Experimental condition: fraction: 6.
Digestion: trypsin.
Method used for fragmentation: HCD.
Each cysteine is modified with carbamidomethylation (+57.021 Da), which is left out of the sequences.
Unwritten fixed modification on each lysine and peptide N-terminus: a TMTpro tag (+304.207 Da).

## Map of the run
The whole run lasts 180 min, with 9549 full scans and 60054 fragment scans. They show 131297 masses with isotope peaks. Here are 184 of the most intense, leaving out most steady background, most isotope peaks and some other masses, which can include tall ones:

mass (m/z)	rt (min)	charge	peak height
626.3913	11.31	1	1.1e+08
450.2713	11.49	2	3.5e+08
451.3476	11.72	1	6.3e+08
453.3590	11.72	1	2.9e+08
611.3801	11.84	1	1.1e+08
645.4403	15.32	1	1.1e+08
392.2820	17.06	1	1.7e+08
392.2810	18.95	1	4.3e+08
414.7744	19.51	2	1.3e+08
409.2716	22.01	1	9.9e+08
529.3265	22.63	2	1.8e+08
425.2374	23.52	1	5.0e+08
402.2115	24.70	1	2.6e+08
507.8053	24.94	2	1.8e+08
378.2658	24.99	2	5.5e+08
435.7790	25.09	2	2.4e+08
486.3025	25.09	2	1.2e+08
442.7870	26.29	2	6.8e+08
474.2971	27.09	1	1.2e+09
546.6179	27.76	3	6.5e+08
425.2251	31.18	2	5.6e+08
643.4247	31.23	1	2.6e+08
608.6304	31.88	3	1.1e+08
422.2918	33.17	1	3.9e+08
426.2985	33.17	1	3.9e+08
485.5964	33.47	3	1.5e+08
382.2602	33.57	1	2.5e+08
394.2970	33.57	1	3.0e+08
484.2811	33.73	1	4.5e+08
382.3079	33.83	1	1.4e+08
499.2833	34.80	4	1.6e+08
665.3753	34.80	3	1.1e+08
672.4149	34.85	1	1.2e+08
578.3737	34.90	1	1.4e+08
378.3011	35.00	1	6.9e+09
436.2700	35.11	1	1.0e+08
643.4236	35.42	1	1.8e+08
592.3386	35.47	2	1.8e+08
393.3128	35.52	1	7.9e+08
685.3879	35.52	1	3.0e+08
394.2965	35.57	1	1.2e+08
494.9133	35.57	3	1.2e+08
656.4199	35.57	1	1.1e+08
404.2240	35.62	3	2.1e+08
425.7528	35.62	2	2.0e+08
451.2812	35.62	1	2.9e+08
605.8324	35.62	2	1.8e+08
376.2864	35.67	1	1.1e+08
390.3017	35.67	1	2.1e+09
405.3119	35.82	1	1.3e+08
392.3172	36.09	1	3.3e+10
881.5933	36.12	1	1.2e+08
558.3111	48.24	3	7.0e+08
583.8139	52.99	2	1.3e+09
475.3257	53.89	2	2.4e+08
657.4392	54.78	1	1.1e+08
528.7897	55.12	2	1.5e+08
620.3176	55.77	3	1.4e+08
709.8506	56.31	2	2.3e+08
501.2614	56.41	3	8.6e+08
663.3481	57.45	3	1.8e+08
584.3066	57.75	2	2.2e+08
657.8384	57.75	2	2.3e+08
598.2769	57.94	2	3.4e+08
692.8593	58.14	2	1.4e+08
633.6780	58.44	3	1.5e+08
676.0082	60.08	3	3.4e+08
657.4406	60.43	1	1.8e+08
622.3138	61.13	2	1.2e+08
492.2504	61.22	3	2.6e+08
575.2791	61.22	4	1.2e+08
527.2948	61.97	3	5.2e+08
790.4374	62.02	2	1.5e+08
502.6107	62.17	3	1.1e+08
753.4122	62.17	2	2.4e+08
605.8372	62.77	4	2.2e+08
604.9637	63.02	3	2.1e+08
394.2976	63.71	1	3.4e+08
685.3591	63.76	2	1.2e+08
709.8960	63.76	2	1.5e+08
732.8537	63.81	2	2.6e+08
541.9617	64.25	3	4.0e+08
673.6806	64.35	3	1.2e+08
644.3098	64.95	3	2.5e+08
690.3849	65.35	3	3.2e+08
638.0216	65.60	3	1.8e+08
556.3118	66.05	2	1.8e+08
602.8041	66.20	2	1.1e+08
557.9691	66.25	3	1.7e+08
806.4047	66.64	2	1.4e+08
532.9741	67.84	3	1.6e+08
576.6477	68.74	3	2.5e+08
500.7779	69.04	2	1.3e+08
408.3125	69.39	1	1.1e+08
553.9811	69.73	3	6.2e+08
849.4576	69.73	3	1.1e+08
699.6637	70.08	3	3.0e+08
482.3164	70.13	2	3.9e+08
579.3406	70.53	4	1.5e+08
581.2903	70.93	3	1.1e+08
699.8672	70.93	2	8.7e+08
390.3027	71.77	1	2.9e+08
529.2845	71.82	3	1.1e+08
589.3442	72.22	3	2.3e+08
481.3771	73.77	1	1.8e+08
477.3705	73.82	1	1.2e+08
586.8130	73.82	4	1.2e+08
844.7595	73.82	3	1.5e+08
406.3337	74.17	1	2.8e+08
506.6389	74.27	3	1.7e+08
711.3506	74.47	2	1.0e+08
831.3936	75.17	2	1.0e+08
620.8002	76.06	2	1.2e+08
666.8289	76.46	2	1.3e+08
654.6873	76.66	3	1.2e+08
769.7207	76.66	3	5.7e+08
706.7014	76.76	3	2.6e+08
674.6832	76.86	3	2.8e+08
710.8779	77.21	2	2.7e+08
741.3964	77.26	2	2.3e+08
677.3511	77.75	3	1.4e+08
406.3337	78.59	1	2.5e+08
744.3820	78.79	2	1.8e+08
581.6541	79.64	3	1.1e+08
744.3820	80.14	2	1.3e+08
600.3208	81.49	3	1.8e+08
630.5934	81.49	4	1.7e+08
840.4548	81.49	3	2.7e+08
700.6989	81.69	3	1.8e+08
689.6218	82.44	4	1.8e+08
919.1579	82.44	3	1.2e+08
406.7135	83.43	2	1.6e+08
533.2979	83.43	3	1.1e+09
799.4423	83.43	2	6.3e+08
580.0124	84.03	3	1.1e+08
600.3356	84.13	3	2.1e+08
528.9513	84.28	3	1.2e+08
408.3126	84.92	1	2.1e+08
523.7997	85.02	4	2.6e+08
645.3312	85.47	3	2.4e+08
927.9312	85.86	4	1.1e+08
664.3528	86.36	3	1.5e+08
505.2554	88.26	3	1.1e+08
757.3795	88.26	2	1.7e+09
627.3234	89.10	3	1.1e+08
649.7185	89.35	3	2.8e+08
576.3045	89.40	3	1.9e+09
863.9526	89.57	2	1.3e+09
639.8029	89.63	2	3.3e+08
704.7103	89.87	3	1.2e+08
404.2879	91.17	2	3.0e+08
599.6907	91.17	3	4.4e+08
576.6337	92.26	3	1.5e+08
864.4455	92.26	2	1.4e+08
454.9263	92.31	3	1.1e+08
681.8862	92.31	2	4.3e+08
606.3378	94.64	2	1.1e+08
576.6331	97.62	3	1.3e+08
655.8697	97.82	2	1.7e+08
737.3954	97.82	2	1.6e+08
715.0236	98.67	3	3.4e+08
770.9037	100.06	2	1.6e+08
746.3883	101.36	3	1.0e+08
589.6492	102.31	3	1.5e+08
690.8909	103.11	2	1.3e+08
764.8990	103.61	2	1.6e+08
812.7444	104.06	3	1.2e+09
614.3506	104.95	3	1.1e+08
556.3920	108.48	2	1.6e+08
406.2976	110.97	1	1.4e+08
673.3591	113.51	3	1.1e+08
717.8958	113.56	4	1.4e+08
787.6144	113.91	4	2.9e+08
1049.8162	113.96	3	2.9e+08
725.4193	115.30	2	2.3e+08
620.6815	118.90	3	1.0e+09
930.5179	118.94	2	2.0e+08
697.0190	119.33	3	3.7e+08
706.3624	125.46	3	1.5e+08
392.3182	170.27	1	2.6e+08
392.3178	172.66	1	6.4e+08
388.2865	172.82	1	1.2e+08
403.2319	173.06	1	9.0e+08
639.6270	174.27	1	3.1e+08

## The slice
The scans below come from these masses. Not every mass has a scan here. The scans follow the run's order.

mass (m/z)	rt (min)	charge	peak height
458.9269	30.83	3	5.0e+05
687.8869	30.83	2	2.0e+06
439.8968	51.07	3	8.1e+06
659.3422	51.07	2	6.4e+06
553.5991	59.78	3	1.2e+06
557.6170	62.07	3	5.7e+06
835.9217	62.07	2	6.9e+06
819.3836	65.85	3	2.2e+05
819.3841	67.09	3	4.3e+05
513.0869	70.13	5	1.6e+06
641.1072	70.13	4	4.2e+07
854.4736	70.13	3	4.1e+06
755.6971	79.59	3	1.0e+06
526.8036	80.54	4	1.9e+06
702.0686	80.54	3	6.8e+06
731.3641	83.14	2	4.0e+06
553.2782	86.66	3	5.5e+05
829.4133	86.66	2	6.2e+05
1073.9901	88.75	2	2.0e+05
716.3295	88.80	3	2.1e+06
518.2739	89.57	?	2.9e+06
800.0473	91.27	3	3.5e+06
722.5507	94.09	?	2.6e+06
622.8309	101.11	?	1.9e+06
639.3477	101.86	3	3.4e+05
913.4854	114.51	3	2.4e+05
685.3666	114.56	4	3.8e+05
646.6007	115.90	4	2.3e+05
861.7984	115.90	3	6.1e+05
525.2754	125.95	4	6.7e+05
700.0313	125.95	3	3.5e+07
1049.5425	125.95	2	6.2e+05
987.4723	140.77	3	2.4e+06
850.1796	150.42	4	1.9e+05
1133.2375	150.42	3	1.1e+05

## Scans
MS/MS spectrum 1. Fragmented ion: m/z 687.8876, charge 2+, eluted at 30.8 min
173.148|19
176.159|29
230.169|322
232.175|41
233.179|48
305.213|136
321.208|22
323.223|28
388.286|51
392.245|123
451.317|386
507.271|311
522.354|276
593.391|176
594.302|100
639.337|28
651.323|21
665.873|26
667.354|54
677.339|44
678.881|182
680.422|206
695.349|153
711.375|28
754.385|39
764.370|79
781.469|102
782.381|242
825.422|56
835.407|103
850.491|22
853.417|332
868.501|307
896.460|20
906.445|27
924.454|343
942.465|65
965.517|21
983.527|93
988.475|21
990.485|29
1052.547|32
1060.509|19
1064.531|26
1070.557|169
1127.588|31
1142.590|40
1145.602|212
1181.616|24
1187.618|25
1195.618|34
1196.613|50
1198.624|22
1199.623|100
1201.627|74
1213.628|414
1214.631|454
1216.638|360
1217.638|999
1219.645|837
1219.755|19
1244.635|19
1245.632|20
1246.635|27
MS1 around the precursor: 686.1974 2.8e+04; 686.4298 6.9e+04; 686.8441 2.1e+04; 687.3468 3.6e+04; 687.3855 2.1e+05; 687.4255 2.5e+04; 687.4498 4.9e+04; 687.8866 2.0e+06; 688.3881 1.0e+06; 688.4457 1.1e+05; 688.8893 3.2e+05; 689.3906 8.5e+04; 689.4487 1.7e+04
Ions assigned: 451.317 y1; 924.454 b7; 853.417 b6; 507.271 b2; 868.501 y6; 522.354 y2; 782.381 b5; 680.422 y4; 678.881 parent-H2O(2+); 593.391 y3; 695.349 b4; 305.213 cleaved tag; 392.245 b1; 835.407 b6-H2O; 781.469 y5; 594.302 b3; 983.527 y7; 764.370 b5-H2O; 825.422 a6; 667.354 a4; 677.339 b4-H2O; 754.385 a5; 906.445 b7-H2O; 850.491 y6-H2O; 965.517 y7-H2O; 896.460 a7
Sequence: SDSTSAAK
Reliability: 99%

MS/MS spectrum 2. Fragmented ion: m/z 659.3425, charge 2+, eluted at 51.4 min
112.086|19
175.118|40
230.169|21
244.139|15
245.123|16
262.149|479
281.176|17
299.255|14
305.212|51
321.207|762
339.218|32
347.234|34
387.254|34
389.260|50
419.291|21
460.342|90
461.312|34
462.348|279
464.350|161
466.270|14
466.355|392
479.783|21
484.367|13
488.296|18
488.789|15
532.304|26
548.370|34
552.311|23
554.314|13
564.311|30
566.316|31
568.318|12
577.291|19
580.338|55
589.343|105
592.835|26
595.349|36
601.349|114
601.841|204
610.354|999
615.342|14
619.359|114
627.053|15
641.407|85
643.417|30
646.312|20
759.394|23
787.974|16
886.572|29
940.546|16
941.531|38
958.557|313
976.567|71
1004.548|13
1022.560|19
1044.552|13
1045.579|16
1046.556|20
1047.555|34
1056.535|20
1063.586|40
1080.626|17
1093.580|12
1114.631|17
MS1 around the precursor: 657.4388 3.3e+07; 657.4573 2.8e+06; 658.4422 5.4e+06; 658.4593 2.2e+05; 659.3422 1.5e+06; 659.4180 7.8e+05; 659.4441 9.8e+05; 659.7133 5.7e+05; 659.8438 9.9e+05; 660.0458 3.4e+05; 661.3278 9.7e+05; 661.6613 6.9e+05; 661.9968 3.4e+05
Ions assigned: 610.354 parent-H3PO4(2+); 262.149 y2; 958.557 b6-H3PO4; 305.212 cleaved tag; 175.118 y1; 461.312 b1; 643.417 b3-H3PO4; 759.394 y7-H3PO4; 479.783 b6-H3PO4(2+); 1056.535 b6; 646.312 y6-H3PO4; 112.086 immonium R-NH3; 577.291 y5; 245.123 y2-NH3; 244.139 y2-H2O
Sequence: RIS(+79.97)SLDSR
Reliability: 95%

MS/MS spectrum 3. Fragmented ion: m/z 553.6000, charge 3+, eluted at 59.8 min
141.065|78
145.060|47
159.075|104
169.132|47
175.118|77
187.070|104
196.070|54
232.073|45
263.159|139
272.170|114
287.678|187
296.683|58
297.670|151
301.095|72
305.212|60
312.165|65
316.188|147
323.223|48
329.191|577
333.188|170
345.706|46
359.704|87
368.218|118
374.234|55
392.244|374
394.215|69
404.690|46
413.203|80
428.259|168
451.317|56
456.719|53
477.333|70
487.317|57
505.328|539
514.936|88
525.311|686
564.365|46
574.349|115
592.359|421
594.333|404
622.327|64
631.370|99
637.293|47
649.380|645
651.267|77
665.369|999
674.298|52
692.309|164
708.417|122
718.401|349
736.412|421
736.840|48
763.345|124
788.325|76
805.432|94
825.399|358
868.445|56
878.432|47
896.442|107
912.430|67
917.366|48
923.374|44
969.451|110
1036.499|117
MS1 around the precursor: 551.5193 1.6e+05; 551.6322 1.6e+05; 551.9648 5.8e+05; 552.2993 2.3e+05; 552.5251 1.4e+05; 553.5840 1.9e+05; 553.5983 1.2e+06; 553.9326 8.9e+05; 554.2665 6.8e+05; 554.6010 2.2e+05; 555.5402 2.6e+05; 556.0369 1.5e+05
Ions assigned: 665.369 y7-H3PO4; 525.311 y5; 649.380 b4; 329.191 y3; 505.328 b2; 736.412 b5; 592.359 b3; 594.333 y6-H3PO4; 392.244 b1; 825.399 y8-H3PO4; 718.401 b5-H2O; 333.188 y7-H3PO4(2+); 428.259 y4; 692.309 y6; 297.670 y6-H3PO4(2+); 263.159 y5(2+); 763.345 y7; 708.417 a5; 1036.499 b8-H3PO4; 574.349 b3-H2O; 272.170 y2; 969.451 y10-H3PO4; 896.442 b6; 631.370 b4-H2O; 413.203 y8-H3PO4(2+); 175.118 y1; 477.333 a2; 912.430 y9-H3PO4; 312.165 y3-NH3; 305.212 cleaved tag; 487.317 b2-H2O; 868.445 a6; 456.719 y9-H3PO4(2+); 674.298 y6-H2O; 878.432 b6-H2O; 145.060 int(SG); 564.365 a3; 232.073 int(CA); 923.374 y8
Sequence: SLSGSCAS(+79.97)PVGPR
Reliability: 99%

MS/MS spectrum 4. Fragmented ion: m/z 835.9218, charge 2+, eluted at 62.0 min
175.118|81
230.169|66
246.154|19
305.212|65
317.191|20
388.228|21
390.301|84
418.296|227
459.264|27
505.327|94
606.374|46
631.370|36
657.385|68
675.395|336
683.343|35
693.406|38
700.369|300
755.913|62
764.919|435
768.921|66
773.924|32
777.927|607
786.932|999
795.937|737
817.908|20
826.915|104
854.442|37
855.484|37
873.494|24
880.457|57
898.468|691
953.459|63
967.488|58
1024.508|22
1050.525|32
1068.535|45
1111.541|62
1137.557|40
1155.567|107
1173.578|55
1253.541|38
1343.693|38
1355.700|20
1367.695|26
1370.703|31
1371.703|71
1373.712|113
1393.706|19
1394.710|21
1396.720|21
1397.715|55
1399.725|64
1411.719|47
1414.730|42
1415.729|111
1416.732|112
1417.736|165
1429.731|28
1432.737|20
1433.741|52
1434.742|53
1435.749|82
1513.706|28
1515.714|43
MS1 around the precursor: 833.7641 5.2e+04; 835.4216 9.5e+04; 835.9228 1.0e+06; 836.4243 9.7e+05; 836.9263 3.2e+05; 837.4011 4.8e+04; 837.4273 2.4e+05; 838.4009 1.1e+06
Ions assigned: 786.932 parent-H3PO4(2+); 898.468 y10; 675.395 b4-H3PO4; 700.369 y8; 418.296 b1; 1155.567 y13-H3PO4; 826.915 parent-H2O(2+); 505.327 b2; 390.301 a1; 175.118 y1; 305.212 cleaved tag; 953.459 b6-H2O; 967.488 y11-H3PO4; 880.457 y10-H2O; 606.374 b3; 1253.541 y13; 683.343 y8-NH3; 459.264 y5; 873.494 b6-H3PO4; 388.228 y4; 317.191 y3; 246.154 y2
Sequence: LSTS(+79.97)PTPGSAAAAR
Reliability: 99%

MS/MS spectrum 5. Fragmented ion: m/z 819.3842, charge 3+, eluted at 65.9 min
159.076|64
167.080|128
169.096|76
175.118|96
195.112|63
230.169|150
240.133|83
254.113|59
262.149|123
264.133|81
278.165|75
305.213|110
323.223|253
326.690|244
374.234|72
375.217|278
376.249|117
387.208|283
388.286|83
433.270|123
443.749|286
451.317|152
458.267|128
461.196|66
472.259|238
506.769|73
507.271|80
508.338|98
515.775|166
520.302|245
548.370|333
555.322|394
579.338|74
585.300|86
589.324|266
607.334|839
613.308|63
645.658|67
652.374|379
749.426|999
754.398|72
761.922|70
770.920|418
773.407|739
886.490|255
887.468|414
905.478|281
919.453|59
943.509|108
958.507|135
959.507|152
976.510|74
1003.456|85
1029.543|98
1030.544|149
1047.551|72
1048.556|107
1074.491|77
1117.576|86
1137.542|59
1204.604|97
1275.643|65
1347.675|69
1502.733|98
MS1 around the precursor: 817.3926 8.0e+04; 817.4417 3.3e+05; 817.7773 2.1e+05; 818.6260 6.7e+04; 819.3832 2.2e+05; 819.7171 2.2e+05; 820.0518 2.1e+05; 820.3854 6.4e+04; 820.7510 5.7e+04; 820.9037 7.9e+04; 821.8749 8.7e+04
Ions assigned: none
Sequence: no confident match

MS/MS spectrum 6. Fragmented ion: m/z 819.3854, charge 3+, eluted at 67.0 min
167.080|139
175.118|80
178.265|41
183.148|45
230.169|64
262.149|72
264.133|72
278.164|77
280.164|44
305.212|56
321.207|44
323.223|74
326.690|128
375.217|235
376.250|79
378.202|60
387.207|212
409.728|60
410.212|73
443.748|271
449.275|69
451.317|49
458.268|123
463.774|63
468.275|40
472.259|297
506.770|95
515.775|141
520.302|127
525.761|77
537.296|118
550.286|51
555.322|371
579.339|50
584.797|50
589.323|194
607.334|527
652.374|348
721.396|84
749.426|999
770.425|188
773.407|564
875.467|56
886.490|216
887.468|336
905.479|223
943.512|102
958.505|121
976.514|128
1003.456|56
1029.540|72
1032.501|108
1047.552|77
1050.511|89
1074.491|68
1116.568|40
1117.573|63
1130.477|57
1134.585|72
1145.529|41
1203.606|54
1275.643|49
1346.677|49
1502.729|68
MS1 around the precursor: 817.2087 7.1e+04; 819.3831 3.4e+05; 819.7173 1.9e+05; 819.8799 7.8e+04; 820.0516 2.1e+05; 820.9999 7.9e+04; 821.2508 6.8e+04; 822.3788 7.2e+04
Ions assigned: none
Sequence: unidentified

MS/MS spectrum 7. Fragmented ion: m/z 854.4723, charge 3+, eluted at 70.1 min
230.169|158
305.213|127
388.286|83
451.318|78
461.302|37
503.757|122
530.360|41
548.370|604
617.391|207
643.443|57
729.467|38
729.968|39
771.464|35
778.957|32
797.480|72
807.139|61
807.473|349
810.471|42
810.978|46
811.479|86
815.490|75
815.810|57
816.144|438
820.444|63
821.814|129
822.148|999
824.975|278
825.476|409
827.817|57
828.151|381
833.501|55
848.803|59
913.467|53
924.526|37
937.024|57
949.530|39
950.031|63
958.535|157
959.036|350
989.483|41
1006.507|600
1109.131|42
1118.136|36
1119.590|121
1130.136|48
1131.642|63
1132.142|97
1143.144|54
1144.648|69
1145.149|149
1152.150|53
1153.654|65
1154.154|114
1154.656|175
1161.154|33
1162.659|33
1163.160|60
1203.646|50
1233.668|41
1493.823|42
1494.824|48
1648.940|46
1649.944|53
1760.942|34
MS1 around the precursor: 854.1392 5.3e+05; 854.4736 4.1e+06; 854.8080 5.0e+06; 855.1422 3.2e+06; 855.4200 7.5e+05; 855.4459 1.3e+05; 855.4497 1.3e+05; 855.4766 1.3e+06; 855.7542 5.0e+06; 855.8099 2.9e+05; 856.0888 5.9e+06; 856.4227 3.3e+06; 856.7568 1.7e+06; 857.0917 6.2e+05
Ions assigned: 548.370 y2; 1006.507 b6; 825.476 b9(2+)+i; 959.036 b12-H3PO4(2+)+i; 824.975 b9(2+); 617.391 y3-H3PO4; 958.535 b12-H3PO4(2+); 821.814 parent-H3PO4(3+); 305.213 cleaved tag; 503.757 b6(2+); 1119.590 b7; 451.318 y1; 815.490 y5-H3PO4; 820.444 b4; 848.803 parent-NH3(3+); 643.443 int(LPK); 913.467 y5; 1649.944 b9+i; 1648.940 b9; 989.483 b6-NH3; 530.360 y2-H2O; 729.968 y8-H3PO4(2+)+i; 729.467 y8-H3PO4(2+)
Sequence: ERTEADLPKPTS(+79.97)PK
Reliability: 98%

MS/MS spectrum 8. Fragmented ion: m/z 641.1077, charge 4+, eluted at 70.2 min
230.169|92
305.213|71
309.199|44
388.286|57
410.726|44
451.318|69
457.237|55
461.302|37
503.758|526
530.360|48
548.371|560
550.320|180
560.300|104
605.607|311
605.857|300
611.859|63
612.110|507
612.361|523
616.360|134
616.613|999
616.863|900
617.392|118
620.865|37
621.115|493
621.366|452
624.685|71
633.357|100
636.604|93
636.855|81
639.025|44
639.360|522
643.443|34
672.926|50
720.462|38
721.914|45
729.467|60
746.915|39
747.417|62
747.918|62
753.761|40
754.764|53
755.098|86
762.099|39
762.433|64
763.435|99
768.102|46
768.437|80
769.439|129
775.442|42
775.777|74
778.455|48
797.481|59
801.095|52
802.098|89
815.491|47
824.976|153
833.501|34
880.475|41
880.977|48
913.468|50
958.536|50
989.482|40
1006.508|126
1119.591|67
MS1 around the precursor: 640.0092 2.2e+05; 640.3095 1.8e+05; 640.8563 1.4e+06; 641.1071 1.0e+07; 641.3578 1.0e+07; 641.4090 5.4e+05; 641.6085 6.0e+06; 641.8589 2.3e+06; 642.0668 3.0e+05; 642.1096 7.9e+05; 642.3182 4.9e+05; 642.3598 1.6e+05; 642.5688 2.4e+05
Same neutral mass as scan 7, in a different charge state and at about the same time. The peaks in common include scan 7's b6, b6(2+), b7, b9(2+), y1, y2 and y5.
Ions assigned: 616.613 parent-H3PO4(4+); 616.863 parent-H3PO4(4+)+i; 548.371 y2; 503.758 b6(2+); 550.320 b9(3+); 824.976 b9(2+); 1006.508 b6; 617.392 y3-H3PO4; 560.300 b7(2+); 636.604 parent-H2O(4+); 636.855 parent-NH3(4+); 305.213 cleaved tag; 451.318 y1; 1119.591 b7; 729.467 y8-H3PO4(2+); 457.237 y5(2+); 672.926 y7-H3PO4(2+); 958.536 b12-H3PO4(2+); 913.468 y5; 530.360 y2-H2O; 778.455 y8(2+); 815.491 y5-H3PO4; 721.914 y7(2+); 410.726 b4(2+); 309.199 y3-H3PO4(2+); 989.482 b6-NH3; 643.443 int(LPK)
Sequence: ERTEADLPKPTS(+79.97)PK
Reliability: 80%

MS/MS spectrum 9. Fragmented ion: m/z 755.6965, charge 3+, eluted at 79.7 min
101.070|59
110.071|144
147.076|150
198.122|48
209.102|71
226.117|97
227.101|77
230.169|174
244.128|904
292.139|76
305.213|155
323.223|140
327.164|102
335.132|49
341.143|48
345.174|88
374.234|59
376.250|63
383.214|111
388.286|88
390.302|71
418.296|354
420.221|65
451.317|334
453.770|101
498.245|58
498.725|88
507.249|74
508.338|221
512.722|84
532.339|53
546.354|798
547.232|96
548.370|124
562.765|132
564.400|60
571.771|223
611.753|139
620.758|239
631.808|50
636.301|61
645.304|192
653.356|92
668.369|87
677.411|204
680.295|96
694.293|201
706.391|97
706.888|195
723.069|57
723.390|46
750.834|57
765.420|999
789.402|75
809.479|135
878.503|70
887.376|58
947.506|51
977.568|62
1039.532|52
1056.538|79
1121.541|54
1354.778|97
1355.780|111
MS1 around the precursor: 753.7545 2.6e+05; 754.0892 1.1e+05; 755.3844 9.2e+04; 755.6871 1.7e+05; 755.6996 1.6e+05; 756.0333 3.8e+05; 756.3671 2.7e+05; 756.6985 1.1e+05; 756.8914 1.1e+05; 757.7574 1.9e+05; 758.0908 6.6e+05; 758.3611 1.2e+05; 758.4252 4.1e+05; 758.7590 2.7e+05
Ions assigned: 765.420 y4; 451.317 y1; 620.758 b8(2+); 571.771 b8-H3PO4(2+); 508.338 y2; 694.293 b9(2+); 645.304 b9-H3PO4(2+); 305.213 cleaved tag; 110.071 immonium H; 611.753 b8-H2O(2+); 383.214 y4(2+); 547.232 b7-H2O(2+); 668.369 y3; 512.722 b6(2+); 789.402 b5-H3PO4; 507.249 b7-H3PO4(2+); 878.503 y5; 101.070 immonium Q; 887.376 b5; 750.834 b10(2+)
Sequence: S(+79.97)SAEQHSEFIPCGK
Reliability: 80%
Alternative assignments: SS(+79.97)AEQHSEFIPCGK (15%)
Positional isomers that this scan does not fully resolve.

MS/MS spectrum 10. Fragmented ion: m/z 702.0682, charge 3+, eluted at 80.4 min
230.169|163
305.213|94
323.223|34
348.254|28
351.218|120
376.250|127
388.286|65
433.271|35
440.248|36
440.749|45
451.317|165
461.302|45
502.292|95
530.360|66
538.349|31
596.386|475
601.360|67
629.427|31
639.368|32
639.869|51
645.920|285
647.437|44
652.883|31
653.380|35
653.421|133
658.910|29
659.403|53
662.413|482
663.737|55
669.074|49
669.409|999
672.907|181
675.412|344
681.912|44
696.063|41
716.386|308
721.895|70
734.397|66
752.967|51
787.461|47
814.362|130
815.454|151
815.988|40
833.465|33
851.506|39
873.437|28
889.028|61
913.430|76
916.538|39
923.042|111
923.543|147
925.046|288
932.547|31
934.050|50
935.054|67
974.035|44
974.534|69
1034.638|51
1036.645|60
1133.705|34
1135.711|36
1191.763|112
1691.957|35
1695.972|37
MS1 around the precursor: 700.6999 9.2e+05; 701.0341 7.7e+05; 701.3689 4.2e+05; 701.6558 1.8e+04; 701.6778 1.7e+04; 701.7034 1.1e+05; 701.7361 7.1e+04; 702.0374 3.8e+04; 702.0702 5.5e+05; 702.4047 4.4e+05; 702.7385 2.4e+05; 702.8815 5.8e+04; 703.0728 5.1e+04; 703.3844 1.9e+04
Ions assigned: 669.409 parent-H3PO4(3+); 662.413 y3; 596.386 y5(2+); 716.386 b5-H3PO4; 645.920 y6(2+); 672.907 b8-H3PO4(2+); 451.317 y1; 815.454 b6-H3PO4; 814.362 b5; 376.250 b1; 1191.763 y5; 502.292 b3-H3PO4; 305.213 cleaved tag; 913.430 b6; 721.895 b8(2+); 601.360 b4-H3PO4; 530.360 int(PK); 752.967 y8(2+); 696.063 parent-H2O(3+); 815.988 y10-H3PO4(2+); 433.271 b2; 629.427 int(VPK); 348.254 a1
Sequence: AGS(+79.97)VDVPKPNK
Reliability: 99%

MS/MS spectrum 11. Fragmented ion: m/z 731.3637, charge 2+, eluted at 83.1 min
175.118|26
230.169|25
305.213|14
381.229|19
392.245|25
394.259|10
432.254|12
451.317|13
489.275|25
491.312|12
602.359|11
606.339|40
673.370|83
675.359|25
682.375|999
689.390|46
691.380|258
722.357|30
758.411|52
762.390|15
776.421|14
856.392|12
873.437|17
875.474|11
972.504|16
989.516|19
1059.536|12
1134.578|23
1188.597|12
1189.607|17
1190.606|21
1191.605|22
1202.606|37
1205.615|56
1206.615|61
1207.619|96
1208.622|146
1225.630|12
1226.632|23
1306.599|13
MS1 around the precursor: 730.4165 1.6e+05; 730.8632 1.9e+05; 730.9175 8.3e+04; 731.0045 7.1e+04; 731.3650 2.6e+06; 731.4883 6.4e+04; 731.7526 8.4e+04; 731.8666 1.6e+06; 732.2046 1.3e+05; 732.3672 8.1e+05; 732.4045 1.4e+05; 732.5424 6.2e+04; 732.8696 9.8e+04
Ions assigned: 682.375 parent-H3PO4(2+); 758.411 y8-H3PO4; 689.390 y7; 606.339 b3; 722.357 parent-H2O(2+); 175.118 y1; 392.245 b1; 675.359 b4-H3PO4; 489.275 y5; 989.516 b8-H3PO4; 873.437 y9-H3PO4; 972.504 y10-H3PO4; 762.390 b5-H3PO4; 305.213 cleaved tag; 432.254 y4; 856.392 y8; 491.312 b2; 602.359 y6; 875.474 b6-H3PO4
Sequence: SVDS(+79.97)SLGGLSR
Reliability: 98%

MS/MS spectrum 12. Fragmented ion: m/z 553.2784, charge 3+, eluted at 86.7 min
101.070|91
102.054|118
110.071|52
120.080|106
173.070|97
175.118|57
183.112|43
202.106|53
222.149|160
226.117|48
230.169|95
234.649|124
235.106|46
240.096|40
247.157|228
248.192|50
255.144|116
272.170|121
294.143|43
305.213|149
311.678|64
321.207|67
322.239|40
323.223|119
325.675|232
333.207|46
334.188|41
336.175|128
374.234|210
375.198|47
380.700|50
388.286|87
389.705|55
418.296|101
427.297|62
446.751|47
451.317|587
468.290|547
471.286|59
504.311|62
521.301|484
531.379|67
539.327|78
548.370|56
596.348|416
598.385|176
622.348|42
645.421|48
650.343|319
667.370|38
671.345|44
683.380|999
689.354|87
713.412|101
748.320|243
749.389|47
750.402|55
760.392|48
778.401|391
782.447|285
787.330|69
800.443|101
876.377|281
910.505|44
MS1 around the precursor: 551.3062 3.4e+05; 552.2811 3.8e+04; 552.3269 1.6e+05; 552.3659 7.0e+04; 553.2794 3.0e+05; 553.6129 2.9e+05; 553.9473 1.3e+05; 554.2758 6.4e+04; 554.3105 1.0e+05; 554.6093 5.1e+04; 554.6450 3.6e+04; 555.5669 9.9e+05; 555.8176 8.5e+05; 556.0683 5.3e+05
Ions assigned: 683.380 y7; 468.290 y4; 521.301 b2-H3PO4; 596.348 y6; 778.401 b4-H3PO4; 650.343 b3-H3PO4; 782.447 y8; 876.377 b4; 748.320 b3; 305.213 cleaved tag; 234.649 y4(2+); 272.170 y2; 102.054 immonium E; 255.144 y2-NH3; 120.080 immonium F; 101.070 immonium Q; 539.327 y5; 175.118 y1; 226.117 int(GAP); 446.751 y9-H2O(2+); 910.505 y9
Sequence: S(+79.97)FEQVSGAPVPR
Reliability: 99%

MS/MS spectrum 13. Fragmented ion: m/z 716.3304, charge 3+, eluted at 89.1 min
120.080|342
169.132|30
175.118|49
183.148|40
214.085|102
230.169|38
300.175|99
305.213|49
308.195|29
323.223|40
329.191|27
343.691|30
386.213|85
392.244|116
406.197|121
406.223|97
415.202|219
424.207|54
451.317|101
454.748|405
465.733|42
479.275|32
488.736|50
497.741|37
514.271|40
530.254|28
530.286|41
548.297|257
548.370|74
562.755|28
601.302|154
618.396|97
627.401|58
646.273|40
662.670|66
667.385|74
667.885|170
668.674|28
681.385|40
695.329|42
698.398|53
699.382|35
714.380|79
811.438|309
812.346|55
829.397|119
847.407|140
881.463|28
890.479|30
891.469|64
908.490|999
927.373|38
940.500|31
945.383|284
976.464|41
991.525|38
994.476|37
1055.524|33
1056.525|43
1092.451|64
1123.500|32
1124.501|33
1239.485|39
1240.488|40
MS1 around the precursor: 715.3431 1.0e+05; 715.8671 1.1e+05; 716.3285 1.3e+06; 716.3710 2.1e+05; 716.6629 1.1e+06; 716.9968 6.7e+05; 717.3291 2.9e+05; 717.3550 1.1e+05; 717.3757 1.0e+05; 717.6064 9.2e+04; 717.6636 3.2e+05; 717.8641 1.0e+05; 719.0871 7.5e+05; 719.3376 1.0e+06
Ions assigned: 908.490 y9; 454.748 y9(2+); 120.080 immonium F; 811.438 y8; 945.383 b6; 548.297 b3-H3PO4; 601.302 y6; 847.407 b6-H3PO4; 392.244 b1; 406.223 y8(2+); 386.213 y4; 714.380 y7; 1092.451 b7; 891.469 y9-NH3; 812.346 b5-H2O; 305.213 cleaved tag; 175.118 y1; 1056.525 y10+i; 1240.488 b8+i; 646.273 b3; 514.271 y5; 1239.485 b8; 991.525 y10-CH4SO; 927.373 b6-H2O; 994.476 b7-H3PO4; 1055.524 y10; 479.275 b2; 890.479 y9-H2O; 308.195 int(PPL); 329.191 y3
Sequence: SSS(+79.97)PSDFM(+15.99)PPLSQGPGR
Reliability: 95%

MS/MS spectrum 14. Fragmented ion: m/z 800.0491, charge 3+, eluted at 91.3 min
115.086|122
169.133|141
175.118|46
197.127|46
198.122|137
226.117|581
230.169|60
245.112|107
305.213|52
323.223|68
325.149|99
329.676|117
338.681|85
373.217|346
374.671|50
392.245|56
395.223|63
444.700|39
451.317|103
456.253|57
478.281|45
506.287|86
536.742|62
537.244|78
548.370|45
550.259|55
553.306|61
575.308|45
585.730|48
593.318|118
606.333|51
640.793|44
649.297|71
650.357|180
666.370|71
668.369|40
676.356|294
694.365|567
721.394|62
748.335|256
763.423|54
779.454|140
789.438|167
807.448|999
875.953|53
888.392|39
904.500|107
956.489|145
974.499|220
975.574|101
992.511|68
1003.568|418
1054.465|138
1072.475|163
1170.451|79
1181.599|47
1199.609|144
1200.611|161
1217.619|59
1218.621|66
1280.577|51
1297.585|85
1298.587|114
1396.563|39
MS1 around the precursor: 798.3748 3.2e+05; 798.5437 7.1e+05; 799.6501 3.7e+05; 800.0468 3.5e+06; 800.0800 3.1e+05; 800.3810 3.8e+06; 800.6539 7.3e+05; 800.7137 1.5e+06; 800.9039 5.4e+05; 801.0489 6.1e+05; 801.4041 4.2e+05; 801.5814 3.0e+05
Ions assigned: 807.448 b5; 226.117 int(PQ); 694.365 b4; 1003.568 b7; 373.217 y3; 676.356 b4-H2O; 748.335 y6; 650.357 y6-H3PO4; 789.438 b5-H2O; 1072.475 y10-H3PO4; 169.133 int(PV-CO); 779.454 a5; 198.122 int(PQ-CO); 593.318 b3; 1298.587 y12-H3PO4+i; 904.500 b6; 975.574 a7; 506.287 b2; 1297.585 y12-H3PO4; 1170.451 y10; 537.244 y10-H3PO4(2+)+i; 666.370 a4; 649.297 y12-H3PO4(2+); 721.394 y7-H3PO4; 536.742 y10-H3PO4(2+); 553.306 y5-H3PO4; 456.253 y4-H3PO4; 392.245 b1; 305.213 cleaved tag; 374.671 y6(2+); 585.730 y10(2+); 175.118 y1; 197.127 int(PV); 575.308 b3-H2O; 888.392 y8-H3PO4; 444.700 y8-H3PO4(2+)
Sequence: SNSTLPVPQPSS(+79.97)APPT(+79.97)PTR
Reliability: 85%
Alternative assignments: SNSTLPVPQPS(+79.97)SAPPT(+79.97)PTR (15%)
Positional isomers that this scan does not fully resolve.

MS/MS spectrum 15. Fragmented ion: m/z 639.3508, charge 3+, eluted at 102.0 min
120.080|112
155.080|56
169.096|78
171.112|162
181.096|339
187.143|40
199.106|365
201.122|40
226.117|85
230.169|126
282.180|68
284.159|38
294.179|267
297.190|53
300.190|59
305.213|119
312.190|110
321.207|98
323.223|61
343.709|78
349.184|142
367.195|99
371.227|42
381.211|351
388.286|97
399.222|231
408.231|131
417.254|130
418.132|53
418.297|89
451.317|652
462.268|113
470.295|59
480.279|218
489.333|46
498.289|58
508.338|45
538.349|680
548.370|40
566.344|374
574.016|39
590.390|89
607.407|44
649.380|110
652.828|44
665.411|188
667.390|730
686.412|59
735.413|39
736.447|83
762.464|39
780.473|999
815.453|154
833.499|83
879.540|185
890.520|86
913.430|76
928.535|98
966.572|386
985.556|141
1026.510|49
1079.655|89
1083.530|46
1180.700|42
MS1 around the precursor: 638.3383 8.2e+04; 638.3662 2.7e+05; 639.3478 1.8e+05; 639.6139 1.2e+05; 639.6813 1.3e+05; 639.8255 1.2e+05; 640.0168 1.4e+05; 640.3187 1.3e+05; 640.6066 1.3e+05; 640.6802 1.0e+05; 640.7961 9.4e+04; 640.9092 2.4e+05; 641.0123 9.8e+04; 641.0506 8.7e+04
Ions assigned: 451.317 y1; 566.344 y2; 665.411 y3; 815.453 b5-H3PO4; 985.556 b7-H3PO4; 417.254 y5(2+); 305.213 cleaved tag; 928.535 b6-H3PO4; 418.297 b1; 890.520 y6; 226.117 int(GPA); 736.447 y4; 833.499 y5; 913.430 b5; 686.412 b4-H3PO4; 1026.510 b6; 1083.530 b7; 489.333 b2
Sequence: IAS(+79.97)QELGPAVDK
Reliability: 95%

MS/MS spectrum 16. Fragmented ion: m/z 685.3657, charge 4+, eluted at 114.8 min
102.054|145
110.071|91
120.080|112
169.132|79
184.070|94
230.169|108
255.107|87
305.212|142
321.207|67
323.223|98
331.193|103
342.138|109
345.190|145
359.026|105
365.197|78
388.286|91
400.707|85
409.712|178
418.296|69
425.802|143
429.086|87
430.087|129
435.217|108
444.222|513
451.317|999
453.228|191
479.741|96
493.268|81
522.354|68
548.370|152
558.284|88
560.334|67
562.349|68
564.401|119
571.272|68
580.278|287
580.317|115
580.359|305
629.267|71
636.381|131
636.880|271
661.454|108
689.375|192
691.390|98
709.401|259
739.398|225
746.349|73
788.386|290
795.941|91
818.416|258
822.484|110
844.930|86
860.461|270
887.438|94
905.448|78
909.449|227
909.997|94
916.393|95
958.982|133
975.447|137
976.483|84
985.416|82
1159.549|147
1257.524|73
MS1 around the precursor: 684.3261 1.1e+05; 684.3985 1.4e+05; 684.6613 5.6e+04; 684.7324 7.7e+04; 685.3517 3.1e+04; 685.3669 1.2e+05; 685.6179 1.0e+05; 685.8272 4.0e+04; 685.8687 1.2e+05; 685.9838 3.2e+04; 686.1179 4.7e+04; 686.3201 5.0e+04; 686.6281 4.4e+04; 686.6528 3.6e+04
Ions assigned: 451.317 y1; 580.359 y2; 788.386 b8(2+); 860.461 b10-H3PO4(2+); 709.401 y3; 909.449 b10(2+); 739.398 b8-H3PO4(2+); 102.054 immonium E; 425.802 b2(2+); 305.212 cleaved tag; 958.982 b11(2+); 822.484 y4; 691.390 y3-H2O; 909.997 b11-H3PO4(2+); 795.941 b9-H3PO4(2+); 844.930 b9(2+); 562.349 y2-H2O
Sequence: KLPCES(+79.97)GDLEVIEEK
Reliability: 95%

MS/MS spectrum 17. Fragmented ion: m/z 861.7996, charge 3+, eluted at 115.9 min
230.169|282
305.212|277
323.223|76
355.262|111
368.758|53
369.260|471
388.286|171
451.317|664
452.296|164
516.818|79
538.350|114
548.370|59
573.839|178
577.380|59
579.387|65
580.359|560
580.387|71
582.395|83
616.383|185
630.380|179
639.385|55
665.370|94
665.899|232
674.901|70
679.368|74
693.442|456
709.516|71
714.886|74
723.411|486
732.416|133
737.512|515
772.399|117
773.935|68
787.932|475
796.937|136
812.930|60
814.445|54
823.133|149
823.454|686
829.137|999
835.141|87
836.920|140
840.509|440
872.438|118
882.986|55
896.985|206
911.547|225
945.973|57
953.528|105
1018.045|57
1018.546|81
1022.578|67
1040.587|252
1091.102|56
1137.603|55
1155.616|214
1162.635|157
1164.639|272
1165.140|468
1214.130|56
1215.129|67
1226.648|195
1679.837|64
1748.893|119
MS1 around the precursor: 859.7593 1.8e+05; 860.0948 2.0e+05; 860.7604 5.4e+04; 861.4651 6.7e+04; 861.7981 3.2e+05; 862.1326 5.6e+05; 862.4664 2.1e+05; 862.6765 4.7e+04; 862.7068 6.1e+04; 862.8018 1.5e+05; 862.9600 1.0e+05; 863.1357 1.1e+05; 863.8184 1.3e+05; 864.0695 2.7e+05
Ions assigned: 829.137 parent-H3PO4(3+); 823.454 b10-H3PO4(2+); 451.317 y1; 580.359 y2; 737.512 b1; 723.411 b8-H3PO4(2+); 787.932 b9-H3PO4(2+); 369.260 b1(2+); 693.442 y3; 840.509 y4; 305.212 cleaved tag; 1040.587 y6; 665.899 b7-H3PO4(2+); 911.547 y5; 1155.616 y7; 896.985 b11-H3PO4(2+); 1226.648 y8; 630.380 b6-H3PO4(2+); 573.839 b5-H3PO4(2+); 452.296 b3-H3PO4(2+); 836.920 b9(2+); 1748.893 y13-H3PO4; 872.438 b10(2+); 772.399 b8(2+); 953.528 b12-H3PO4(2+); 1018.546 b13-H3PO4(2+)+i; 516.818 b4-H3PO4(2+); 679.368 b6(2+); 714.886 b7(2+); 709.516 a1; 1022.578 y6-H2O; 1018.045 b13-H3PO4(2+); 945.973 b11(2+); 1137.603 y7-H2O
Sequence: KPS(+79.97)ENLADEAFLEK
Reliability: 99%

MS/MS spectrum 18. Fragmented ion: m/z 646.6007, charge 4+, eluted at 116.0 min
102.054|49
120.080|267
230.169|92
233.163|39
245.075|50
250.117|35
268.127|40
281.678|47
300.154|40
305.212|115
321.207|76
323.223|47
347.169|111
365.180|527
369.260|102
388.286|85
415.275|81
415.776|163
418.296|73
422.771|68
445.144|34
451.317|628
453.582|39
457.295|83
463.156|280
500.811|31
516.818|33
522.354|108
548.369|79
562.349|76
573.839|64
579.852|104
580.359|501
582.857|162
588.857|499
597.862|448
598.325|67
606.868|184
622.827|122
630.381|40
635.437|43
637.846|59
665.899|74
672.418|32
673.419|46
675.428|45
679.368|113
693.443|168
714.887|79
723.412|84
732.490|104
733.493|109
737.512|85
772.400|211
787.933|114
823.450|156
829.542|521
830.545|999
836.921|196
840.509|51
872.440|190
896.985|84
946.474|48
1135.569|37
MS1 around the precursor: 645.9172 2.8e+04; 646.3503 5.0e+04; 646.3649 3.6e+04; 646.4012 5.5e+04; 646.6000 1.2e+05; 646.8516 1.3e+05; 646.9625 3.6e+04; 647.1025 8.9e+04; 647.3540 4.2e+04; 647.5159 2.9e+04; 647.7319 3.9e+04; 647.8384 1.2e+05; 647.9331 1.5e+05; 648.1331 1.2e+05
Same neutral mass as scan 17, at another charge and at about the same time. Shared peaks include that scan's b7(2+), b8(2+), b9(2+), b10(2+), y1, y2, y3 and y4.
Ions assigned: 451.317 y1; 580.359 y2; 120.080 immonium F; 772.400 b8(2+); 836.921 b9(2+); 872.440 b10(2+); 693.443 y3; 823.450 b10-H3PO4(2+); 622.827 b5(2+); 305.212 cleaved tag; 787.933 b9-H3PO4(2+); 679.368 b6(2+); 369.260 b1(2+); 737.512 b1; 896.985 b11-H3PO4(2+); 723.412 b8-H3PO4(2+); 714.887 b7(2+); 562.349 y2-H2O; 665.899 b7-H3PO4(2+); 573.839 b5-H3PO4(2+); 840.509 y4; 102.054 immonium E; 281.678 y2-H2O(2+); 675.428 y3-H2O; 630.381 b6-H3PO4(2+); 300.154 int(LAD); 516.818 b4-H3PO4(2+)
Sequence: KPS(+79.97)ENLADEAFLEK
Reliability: 95%

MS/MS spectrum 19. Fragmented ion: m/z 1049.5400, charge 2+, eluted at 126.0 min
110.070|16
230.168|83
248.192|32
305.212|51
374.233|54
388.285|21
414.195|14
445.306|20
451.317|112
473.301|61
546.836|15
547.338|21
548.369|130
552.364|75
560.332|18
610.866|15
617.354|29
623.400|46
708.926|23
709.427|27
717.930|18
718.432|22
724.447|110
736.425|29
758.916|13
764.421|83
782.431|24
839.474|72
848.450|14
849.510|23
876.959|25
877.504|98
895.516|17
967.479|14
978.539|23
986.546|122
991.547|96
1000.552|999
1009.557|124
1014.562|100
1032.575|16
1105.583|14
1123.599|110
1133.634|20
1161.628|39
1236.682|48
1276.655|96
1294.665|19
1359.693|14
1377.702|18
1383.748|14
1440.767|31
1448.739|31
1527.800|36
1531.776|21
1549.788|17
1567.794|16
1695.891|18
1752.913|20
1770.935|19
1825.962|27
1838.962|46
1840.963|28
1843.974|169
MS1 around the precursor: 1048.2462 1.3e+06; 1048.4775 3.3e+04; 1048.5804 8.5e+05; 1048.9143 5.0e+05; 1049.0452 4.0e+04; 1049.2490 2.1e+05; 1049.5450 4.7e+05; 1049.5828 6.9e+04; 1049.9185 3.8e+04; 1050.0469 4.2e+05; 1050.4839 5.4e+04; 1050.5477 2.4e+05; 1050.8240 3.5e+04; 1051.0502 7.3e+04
Ions assigned: 1000.552 parent-H3PO4(2+); 986.546 y6; 451.317 y1; 1123.599 y7; 724.447 y4; 1014.562 b7-H3PO4; 877.504 b6-H3PO4; 1276.655 b9-H3PO4; 764.421 b5-H3PO4; 552.364 y2; 839.474 y5; 473.301 b2-H3PO4; 305.212 cleaved tag; 1236.682 y8; 623.400 y3; 1161.628 b8-H3PO4; 1527.800 y11; 1448.739 b11-H3PO4; 1440.767 y10; 617.354 b4-H3PO4; 1377.702 b10-H3PO4; 560.332 b3-H3PO4; 1549.788 b12-H3PO4; 110.070 immonium H; 1105.583 y7-H2O; 1383.748 y9
Sequence: S(+79.97)VSGFLHFDTATK
Reliability: 99%

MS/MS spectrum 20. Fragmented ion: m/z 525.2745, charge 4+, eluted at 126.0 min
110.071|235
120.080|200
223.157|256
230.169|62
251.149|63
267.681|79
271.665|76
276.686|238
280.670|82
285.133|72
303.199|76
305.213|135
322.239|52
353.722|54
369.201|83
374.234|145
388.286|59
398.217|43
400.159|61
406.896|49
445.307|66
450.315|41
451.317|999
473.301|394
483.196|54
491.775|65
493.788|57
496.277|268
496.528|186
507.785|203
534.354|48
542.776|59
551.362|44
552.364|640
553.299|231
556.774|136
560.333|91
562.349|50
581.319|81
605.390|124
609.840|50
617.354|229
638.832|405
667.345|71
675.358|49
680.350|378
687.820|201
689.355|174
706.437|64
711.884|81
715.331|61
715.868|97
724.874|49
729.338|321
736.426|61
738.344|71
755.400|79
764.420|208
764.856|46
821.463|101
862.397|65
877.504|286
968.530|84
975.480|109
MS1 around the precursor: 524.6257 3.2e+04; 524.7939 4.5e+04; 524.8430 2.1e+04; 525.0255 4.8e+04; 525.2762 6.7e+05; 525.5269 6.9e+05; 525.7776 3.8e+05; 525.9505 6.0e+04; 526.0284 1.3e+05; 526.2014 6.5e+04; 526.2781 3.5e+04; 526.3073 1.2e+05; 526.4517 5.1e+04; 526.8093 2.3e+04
Ions assigned: 451.317 y1; 552.364 y2; 638.832 b9-H3PO4(2+); 473.301 b2-H3PO4; 729.338 b10-H2O(2+); 877.504 b6-H3PO4; 276.686 y2(2+); 110.071 immonium H; 553.299 y7-H2O(2+); 617.354 b4-H3PO4; 507.785 b7-H3PO4(2+); 687.820 b9(2+); 120.080 immonium F; 689.355 b10-H3PO4(2+); 556.774 b7(2+); 305.213 cleaved tag; 605.390 y3-H2O; 975.480 b6; 821.463 y5-H2O; 560.333 b3-H3PO4; 968.530 y6-H2O; 581.319 b8-H3PO4(2+); 711.884 y10-H2O(2+); 267.681 y2-H2O(2+); 755.400 y11-H2O(2+); 303.199 y3-H2O(2+); 285.133 int(HF); 738.344 b10(2+); 862.397 b5; 706.437 y4-H2O; 251.149 int(LH); 715.331 b4; 400.159 int(HFD); 353.722 y4-H2O(2+); 609.840 y8-H2O(2+); 724.874 b11-H3PO4(2+); 534.354 y2-H2O; 764.856 b11-H2O(2+); 398.217 int(FLH)
Sequence: S(+79.97)VSGFLHFDTATK
Reliability: 98%

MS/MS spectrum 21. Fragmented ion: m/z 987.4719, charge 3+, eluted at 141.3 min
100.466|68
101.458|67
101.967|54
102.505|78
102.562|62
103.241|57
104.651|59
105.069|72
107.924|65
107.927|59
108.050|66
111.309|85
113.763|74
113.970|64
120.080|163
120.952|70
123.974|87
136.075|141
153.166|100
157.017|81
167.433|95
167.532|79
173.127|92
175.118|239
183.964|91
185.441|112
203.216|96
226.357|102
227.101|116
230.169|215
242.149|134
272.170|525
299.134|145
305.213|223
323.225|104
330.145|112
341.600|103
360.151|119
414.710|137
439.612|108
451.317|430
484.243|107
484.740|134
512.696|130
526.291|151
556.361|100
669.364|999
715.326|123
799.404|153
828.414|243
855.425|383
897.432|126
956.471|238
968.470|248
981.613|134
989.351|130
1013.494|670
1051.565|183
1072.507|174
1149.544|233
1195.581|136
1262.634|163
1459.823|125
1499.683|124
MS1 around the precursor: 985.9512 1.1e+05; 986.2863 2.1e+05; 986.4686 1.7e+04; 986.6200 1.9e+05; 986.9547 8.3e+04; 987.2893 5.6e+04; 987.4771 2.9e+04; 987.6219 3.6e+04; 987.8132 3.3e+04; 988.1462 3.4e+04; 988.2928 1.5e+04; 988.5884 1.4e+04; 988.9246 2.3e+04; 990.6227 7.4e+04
Ions assigned: 669.364 y7; 1013.494 y11; 272.170 y2; 855.425 y9; 968.470 b7-H2O; 828.414 b5; 175.118 y1; 956.471 y10; 1149.544 b8; 305.213 cleaved tag; 1051.565 b8-H3PO4; 1262.634 b9; 299.134 int(PGSG); 136.075 immonium Y; 242.149 int(LQ); 897.432 b6-H2O; 1499.683 y15; 715.326 b4; 227.101 int(EP)
Sequence: SS(+79.97)VGLSAYLQAEEDLGTGEPGSGVPR
Reliability: 60%
Alternative assignments: S(+79.97)SVGLSAYLQAEEDLGTGEPGSGVPR (30%)
Positional isomers that this scan does not fully resolve.

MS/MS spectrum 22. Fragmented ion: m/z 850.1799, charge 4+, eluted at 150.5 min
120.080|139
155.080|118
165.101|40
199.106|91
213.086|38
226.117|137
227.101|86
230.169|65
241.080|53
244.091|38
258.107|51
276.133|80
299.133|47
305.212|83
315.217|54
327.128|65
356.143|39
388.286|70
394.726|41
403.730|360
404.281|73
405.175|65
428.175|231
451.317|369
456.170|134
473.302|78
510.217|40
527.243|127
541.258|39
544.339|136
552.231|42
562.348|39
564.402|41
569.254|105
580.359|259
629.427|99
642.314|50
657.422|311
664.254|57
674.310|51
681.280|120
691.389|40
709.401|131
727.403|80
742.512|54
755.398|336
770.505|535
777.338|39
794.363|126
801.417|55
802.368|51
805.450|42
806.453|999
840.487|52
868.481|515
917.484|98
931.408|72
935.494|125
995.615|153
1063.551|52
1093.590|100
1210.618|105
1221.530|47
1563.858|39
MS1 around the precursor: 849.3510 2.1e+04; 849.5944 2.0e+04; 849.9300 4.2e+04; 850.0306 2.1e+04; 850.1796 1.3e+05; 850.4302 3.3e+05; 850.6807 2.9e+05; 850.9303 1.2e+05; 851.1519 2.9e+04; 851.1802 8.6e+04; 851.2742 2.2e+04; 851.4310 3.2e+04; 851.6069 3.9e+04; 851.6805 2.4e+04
Ions assigned: 806.453 y4; 770.505 b5-H3PO4; 868.481 b5; 451.317 y1; 403.730 y4(2+); 755.398 b4; 657.422 b4-H3PO4; 580.359 y2; 428.175 int(PSNE); 995.615 b8-H3PO4; 120.080 immonium F; 226.117 int(PGA); 544.339 b3-H3PO4; 456.170 int(PDNE); 709.401 y3; 527.243 int(PSNEV); 935.494 y5; 155.080 int(PG); 569.254 int(PDNEL); 1210.618 y7; 1093.590 b8; 917.484 y5-H2O; 199.106 int(EP-CO); 227.101 int(EP); 305.212 cleaved tag; 727.403 a4; 276.133 int(FQ); 473.302 b2-H3PO4; 404.281 b1; 327.128 int(PDN); 405.175 int(FQE); 1063.551 y6; 840.487 a5; 674.310 int(PSNEVF); 258.107 int(QE); 642.314 b3; 299.133 int(PSN); 394.726 y4-H2O(2+); 691.389 y3-H2O; 562.348 y2-H2O; 356.143 int(EPE); 1563.858 b13-H3PO4; 213.086 int(PD); 244.091 int(NE)
Sequence: VS(+79.97)AILPGAPDNELPSNEVFQEPEEK
Reliability: 98%

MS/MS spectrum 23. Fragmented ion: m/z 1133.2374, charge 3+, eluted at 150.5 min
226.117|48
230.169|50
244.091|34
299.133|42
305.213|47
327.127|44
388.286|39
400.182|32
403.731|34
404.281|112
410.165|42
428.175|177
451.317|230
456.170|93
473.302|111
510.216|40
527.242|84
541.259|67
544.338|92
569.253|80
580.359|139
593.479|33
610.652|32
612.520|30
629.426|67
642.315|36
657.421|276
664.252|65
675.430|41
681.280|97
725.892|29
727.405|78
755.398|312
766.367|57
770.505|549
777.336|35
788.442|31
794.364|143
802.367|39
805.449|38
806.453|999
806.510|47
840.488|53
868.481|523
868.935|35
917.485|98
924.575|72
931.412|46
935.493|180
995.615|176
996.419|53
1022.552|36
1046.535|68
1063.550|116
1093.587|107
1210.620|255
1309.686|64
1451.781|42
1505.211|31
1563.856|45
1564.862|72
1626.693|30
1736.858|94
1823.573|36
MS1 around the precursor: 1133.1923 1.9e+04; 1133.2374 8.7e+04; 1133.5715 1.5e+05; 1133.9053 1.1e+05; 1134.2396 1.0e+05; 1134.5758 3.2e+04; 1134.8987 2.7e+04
Same neutral mass as scan 22, in a different charge state and at about the same time. Shared peaks include that scan's b8, y1, y2, y4, y4(2+), y5, y6 and y7.
Ions assigned: 806.453 y4; 770.505 b5-H3PO4; 868.481 b5; 755.398 b4; 657.421 b4-H3PO4; 1210.620 y7; 451.317 y1; 935.493 y5; 428.175 int(PSNE); 995.615 b8-H3PO4; 580.359 y2; 1063.550 y6; 404.281 b1; 473.302 b2-H3PO4; 1093.587 b8; 917.485 y5-H2O; 1736.858 y12; 456.170 int(PDNE); 544.338 b3-H3PO4; 527.242 int(PSNEV); 569.253 int(PDNEL); 727.405 a4; 1564.862 b13-H3PO4+i; 924.575 b7-H3PO4; 1046.535 y6-NH3; 1309.686 y8; 840.488 a5; 226.117 int(PGA); 305.213 cleaved tag; 1563.856 b13-H3PO4; 327.127 int(PDN); 299.133 int(PSN); 1022.552 b7; 642.315 b3; 868.935 y12(2+); 403.731 y4(2+); 244.091 int(NE); 788.442 y4-H2O
Sequence: VS(+79.97)AILPGAPDNELPSNEVFQEPEEK
Reliability: 98%

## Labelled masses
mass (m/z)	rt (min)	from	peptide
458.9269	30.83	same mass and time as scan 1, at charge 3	SDSTSAAK
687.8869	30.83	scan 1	SDSTSAAK
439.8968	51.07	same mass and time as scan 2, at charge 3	RIS(+79.97)SLDSR
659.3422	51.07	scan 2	RIS(+79.97)SLDSR
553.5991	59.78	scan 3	SLSGSCAS(+79.97)PVGPR
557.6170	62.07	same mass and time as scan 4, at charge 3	LSTS(+79.97)PTPGSAAAAR
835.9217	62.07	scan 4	LSTS(+79.97)PTPGSAAAAR
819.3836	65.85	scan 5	unknown
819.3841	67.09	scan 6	unknown
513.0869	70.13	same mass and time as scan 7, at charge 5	ERTEADLPKPTS(+79.97)PK
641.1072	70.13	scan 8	ERTEADLPKPTS(+79.97)PK (uncertain)
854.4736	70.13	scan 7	ERTEADLPKPTS(+79.97)PK
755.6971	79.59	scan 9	S(+79.97)SAEQHSEFIPCGK (site uncertain)
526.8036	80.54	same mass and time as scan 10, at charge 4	AGS(+79.97)VDVPKPNK
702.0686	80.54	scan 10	AGS(+79.97)VDVPKPNK
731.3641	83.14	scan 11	SVDS(+79.97)SLGGLSR
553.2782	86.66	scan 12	S(+79.97)FEQVSGAPVPR
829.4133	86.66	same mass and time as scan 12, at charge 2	S(+79.97)FEQVSGAPVPR
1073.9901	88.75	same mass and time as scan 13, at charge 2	SSS(+79.97)PSDFM(+15.99)PPLSQGPGR
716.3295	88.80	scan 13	SSS(+79.97)PSDFM(+15.99)PPLSQGPGR
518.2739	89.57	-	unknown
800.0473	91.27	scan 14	SNSTLPVPQPSS(+79.97)APPT(+79.97)PTR (site uncertain)
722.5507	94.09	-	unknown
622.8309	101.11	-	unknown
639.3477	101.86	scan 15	IAS(+79.97)QELGPAVDK
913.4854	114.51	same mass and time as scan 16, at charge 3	KLPCES(+79.97)GDLEVIEEK
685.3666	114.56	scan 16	KLPCES(+79.97)GDLEVIEEK
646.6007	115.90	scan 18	KPS(+79.97)ENLADEAFLEK
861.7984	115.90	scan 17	KPS(+79.97)ENLADEAFLEK
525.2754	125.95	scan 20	S(+79.97)VSGFLHFDTATK
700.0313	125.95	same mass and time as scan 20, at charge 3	S(+79.97)VSGFLHFDTATK
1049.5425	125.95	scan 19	S(+79.97)VSGFLHFDTATK
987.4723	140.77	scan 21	SS(+79.97)VGLSAYLQAEEDLGTGEPGSGVPR (site uncertain)
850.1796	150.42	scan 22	VS(+79.97)AILPGAPDNELPSNEVFQEPEEK
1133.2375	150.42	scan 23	VS(+79.97)AILPGAPDNELPSNEVFQEPEEK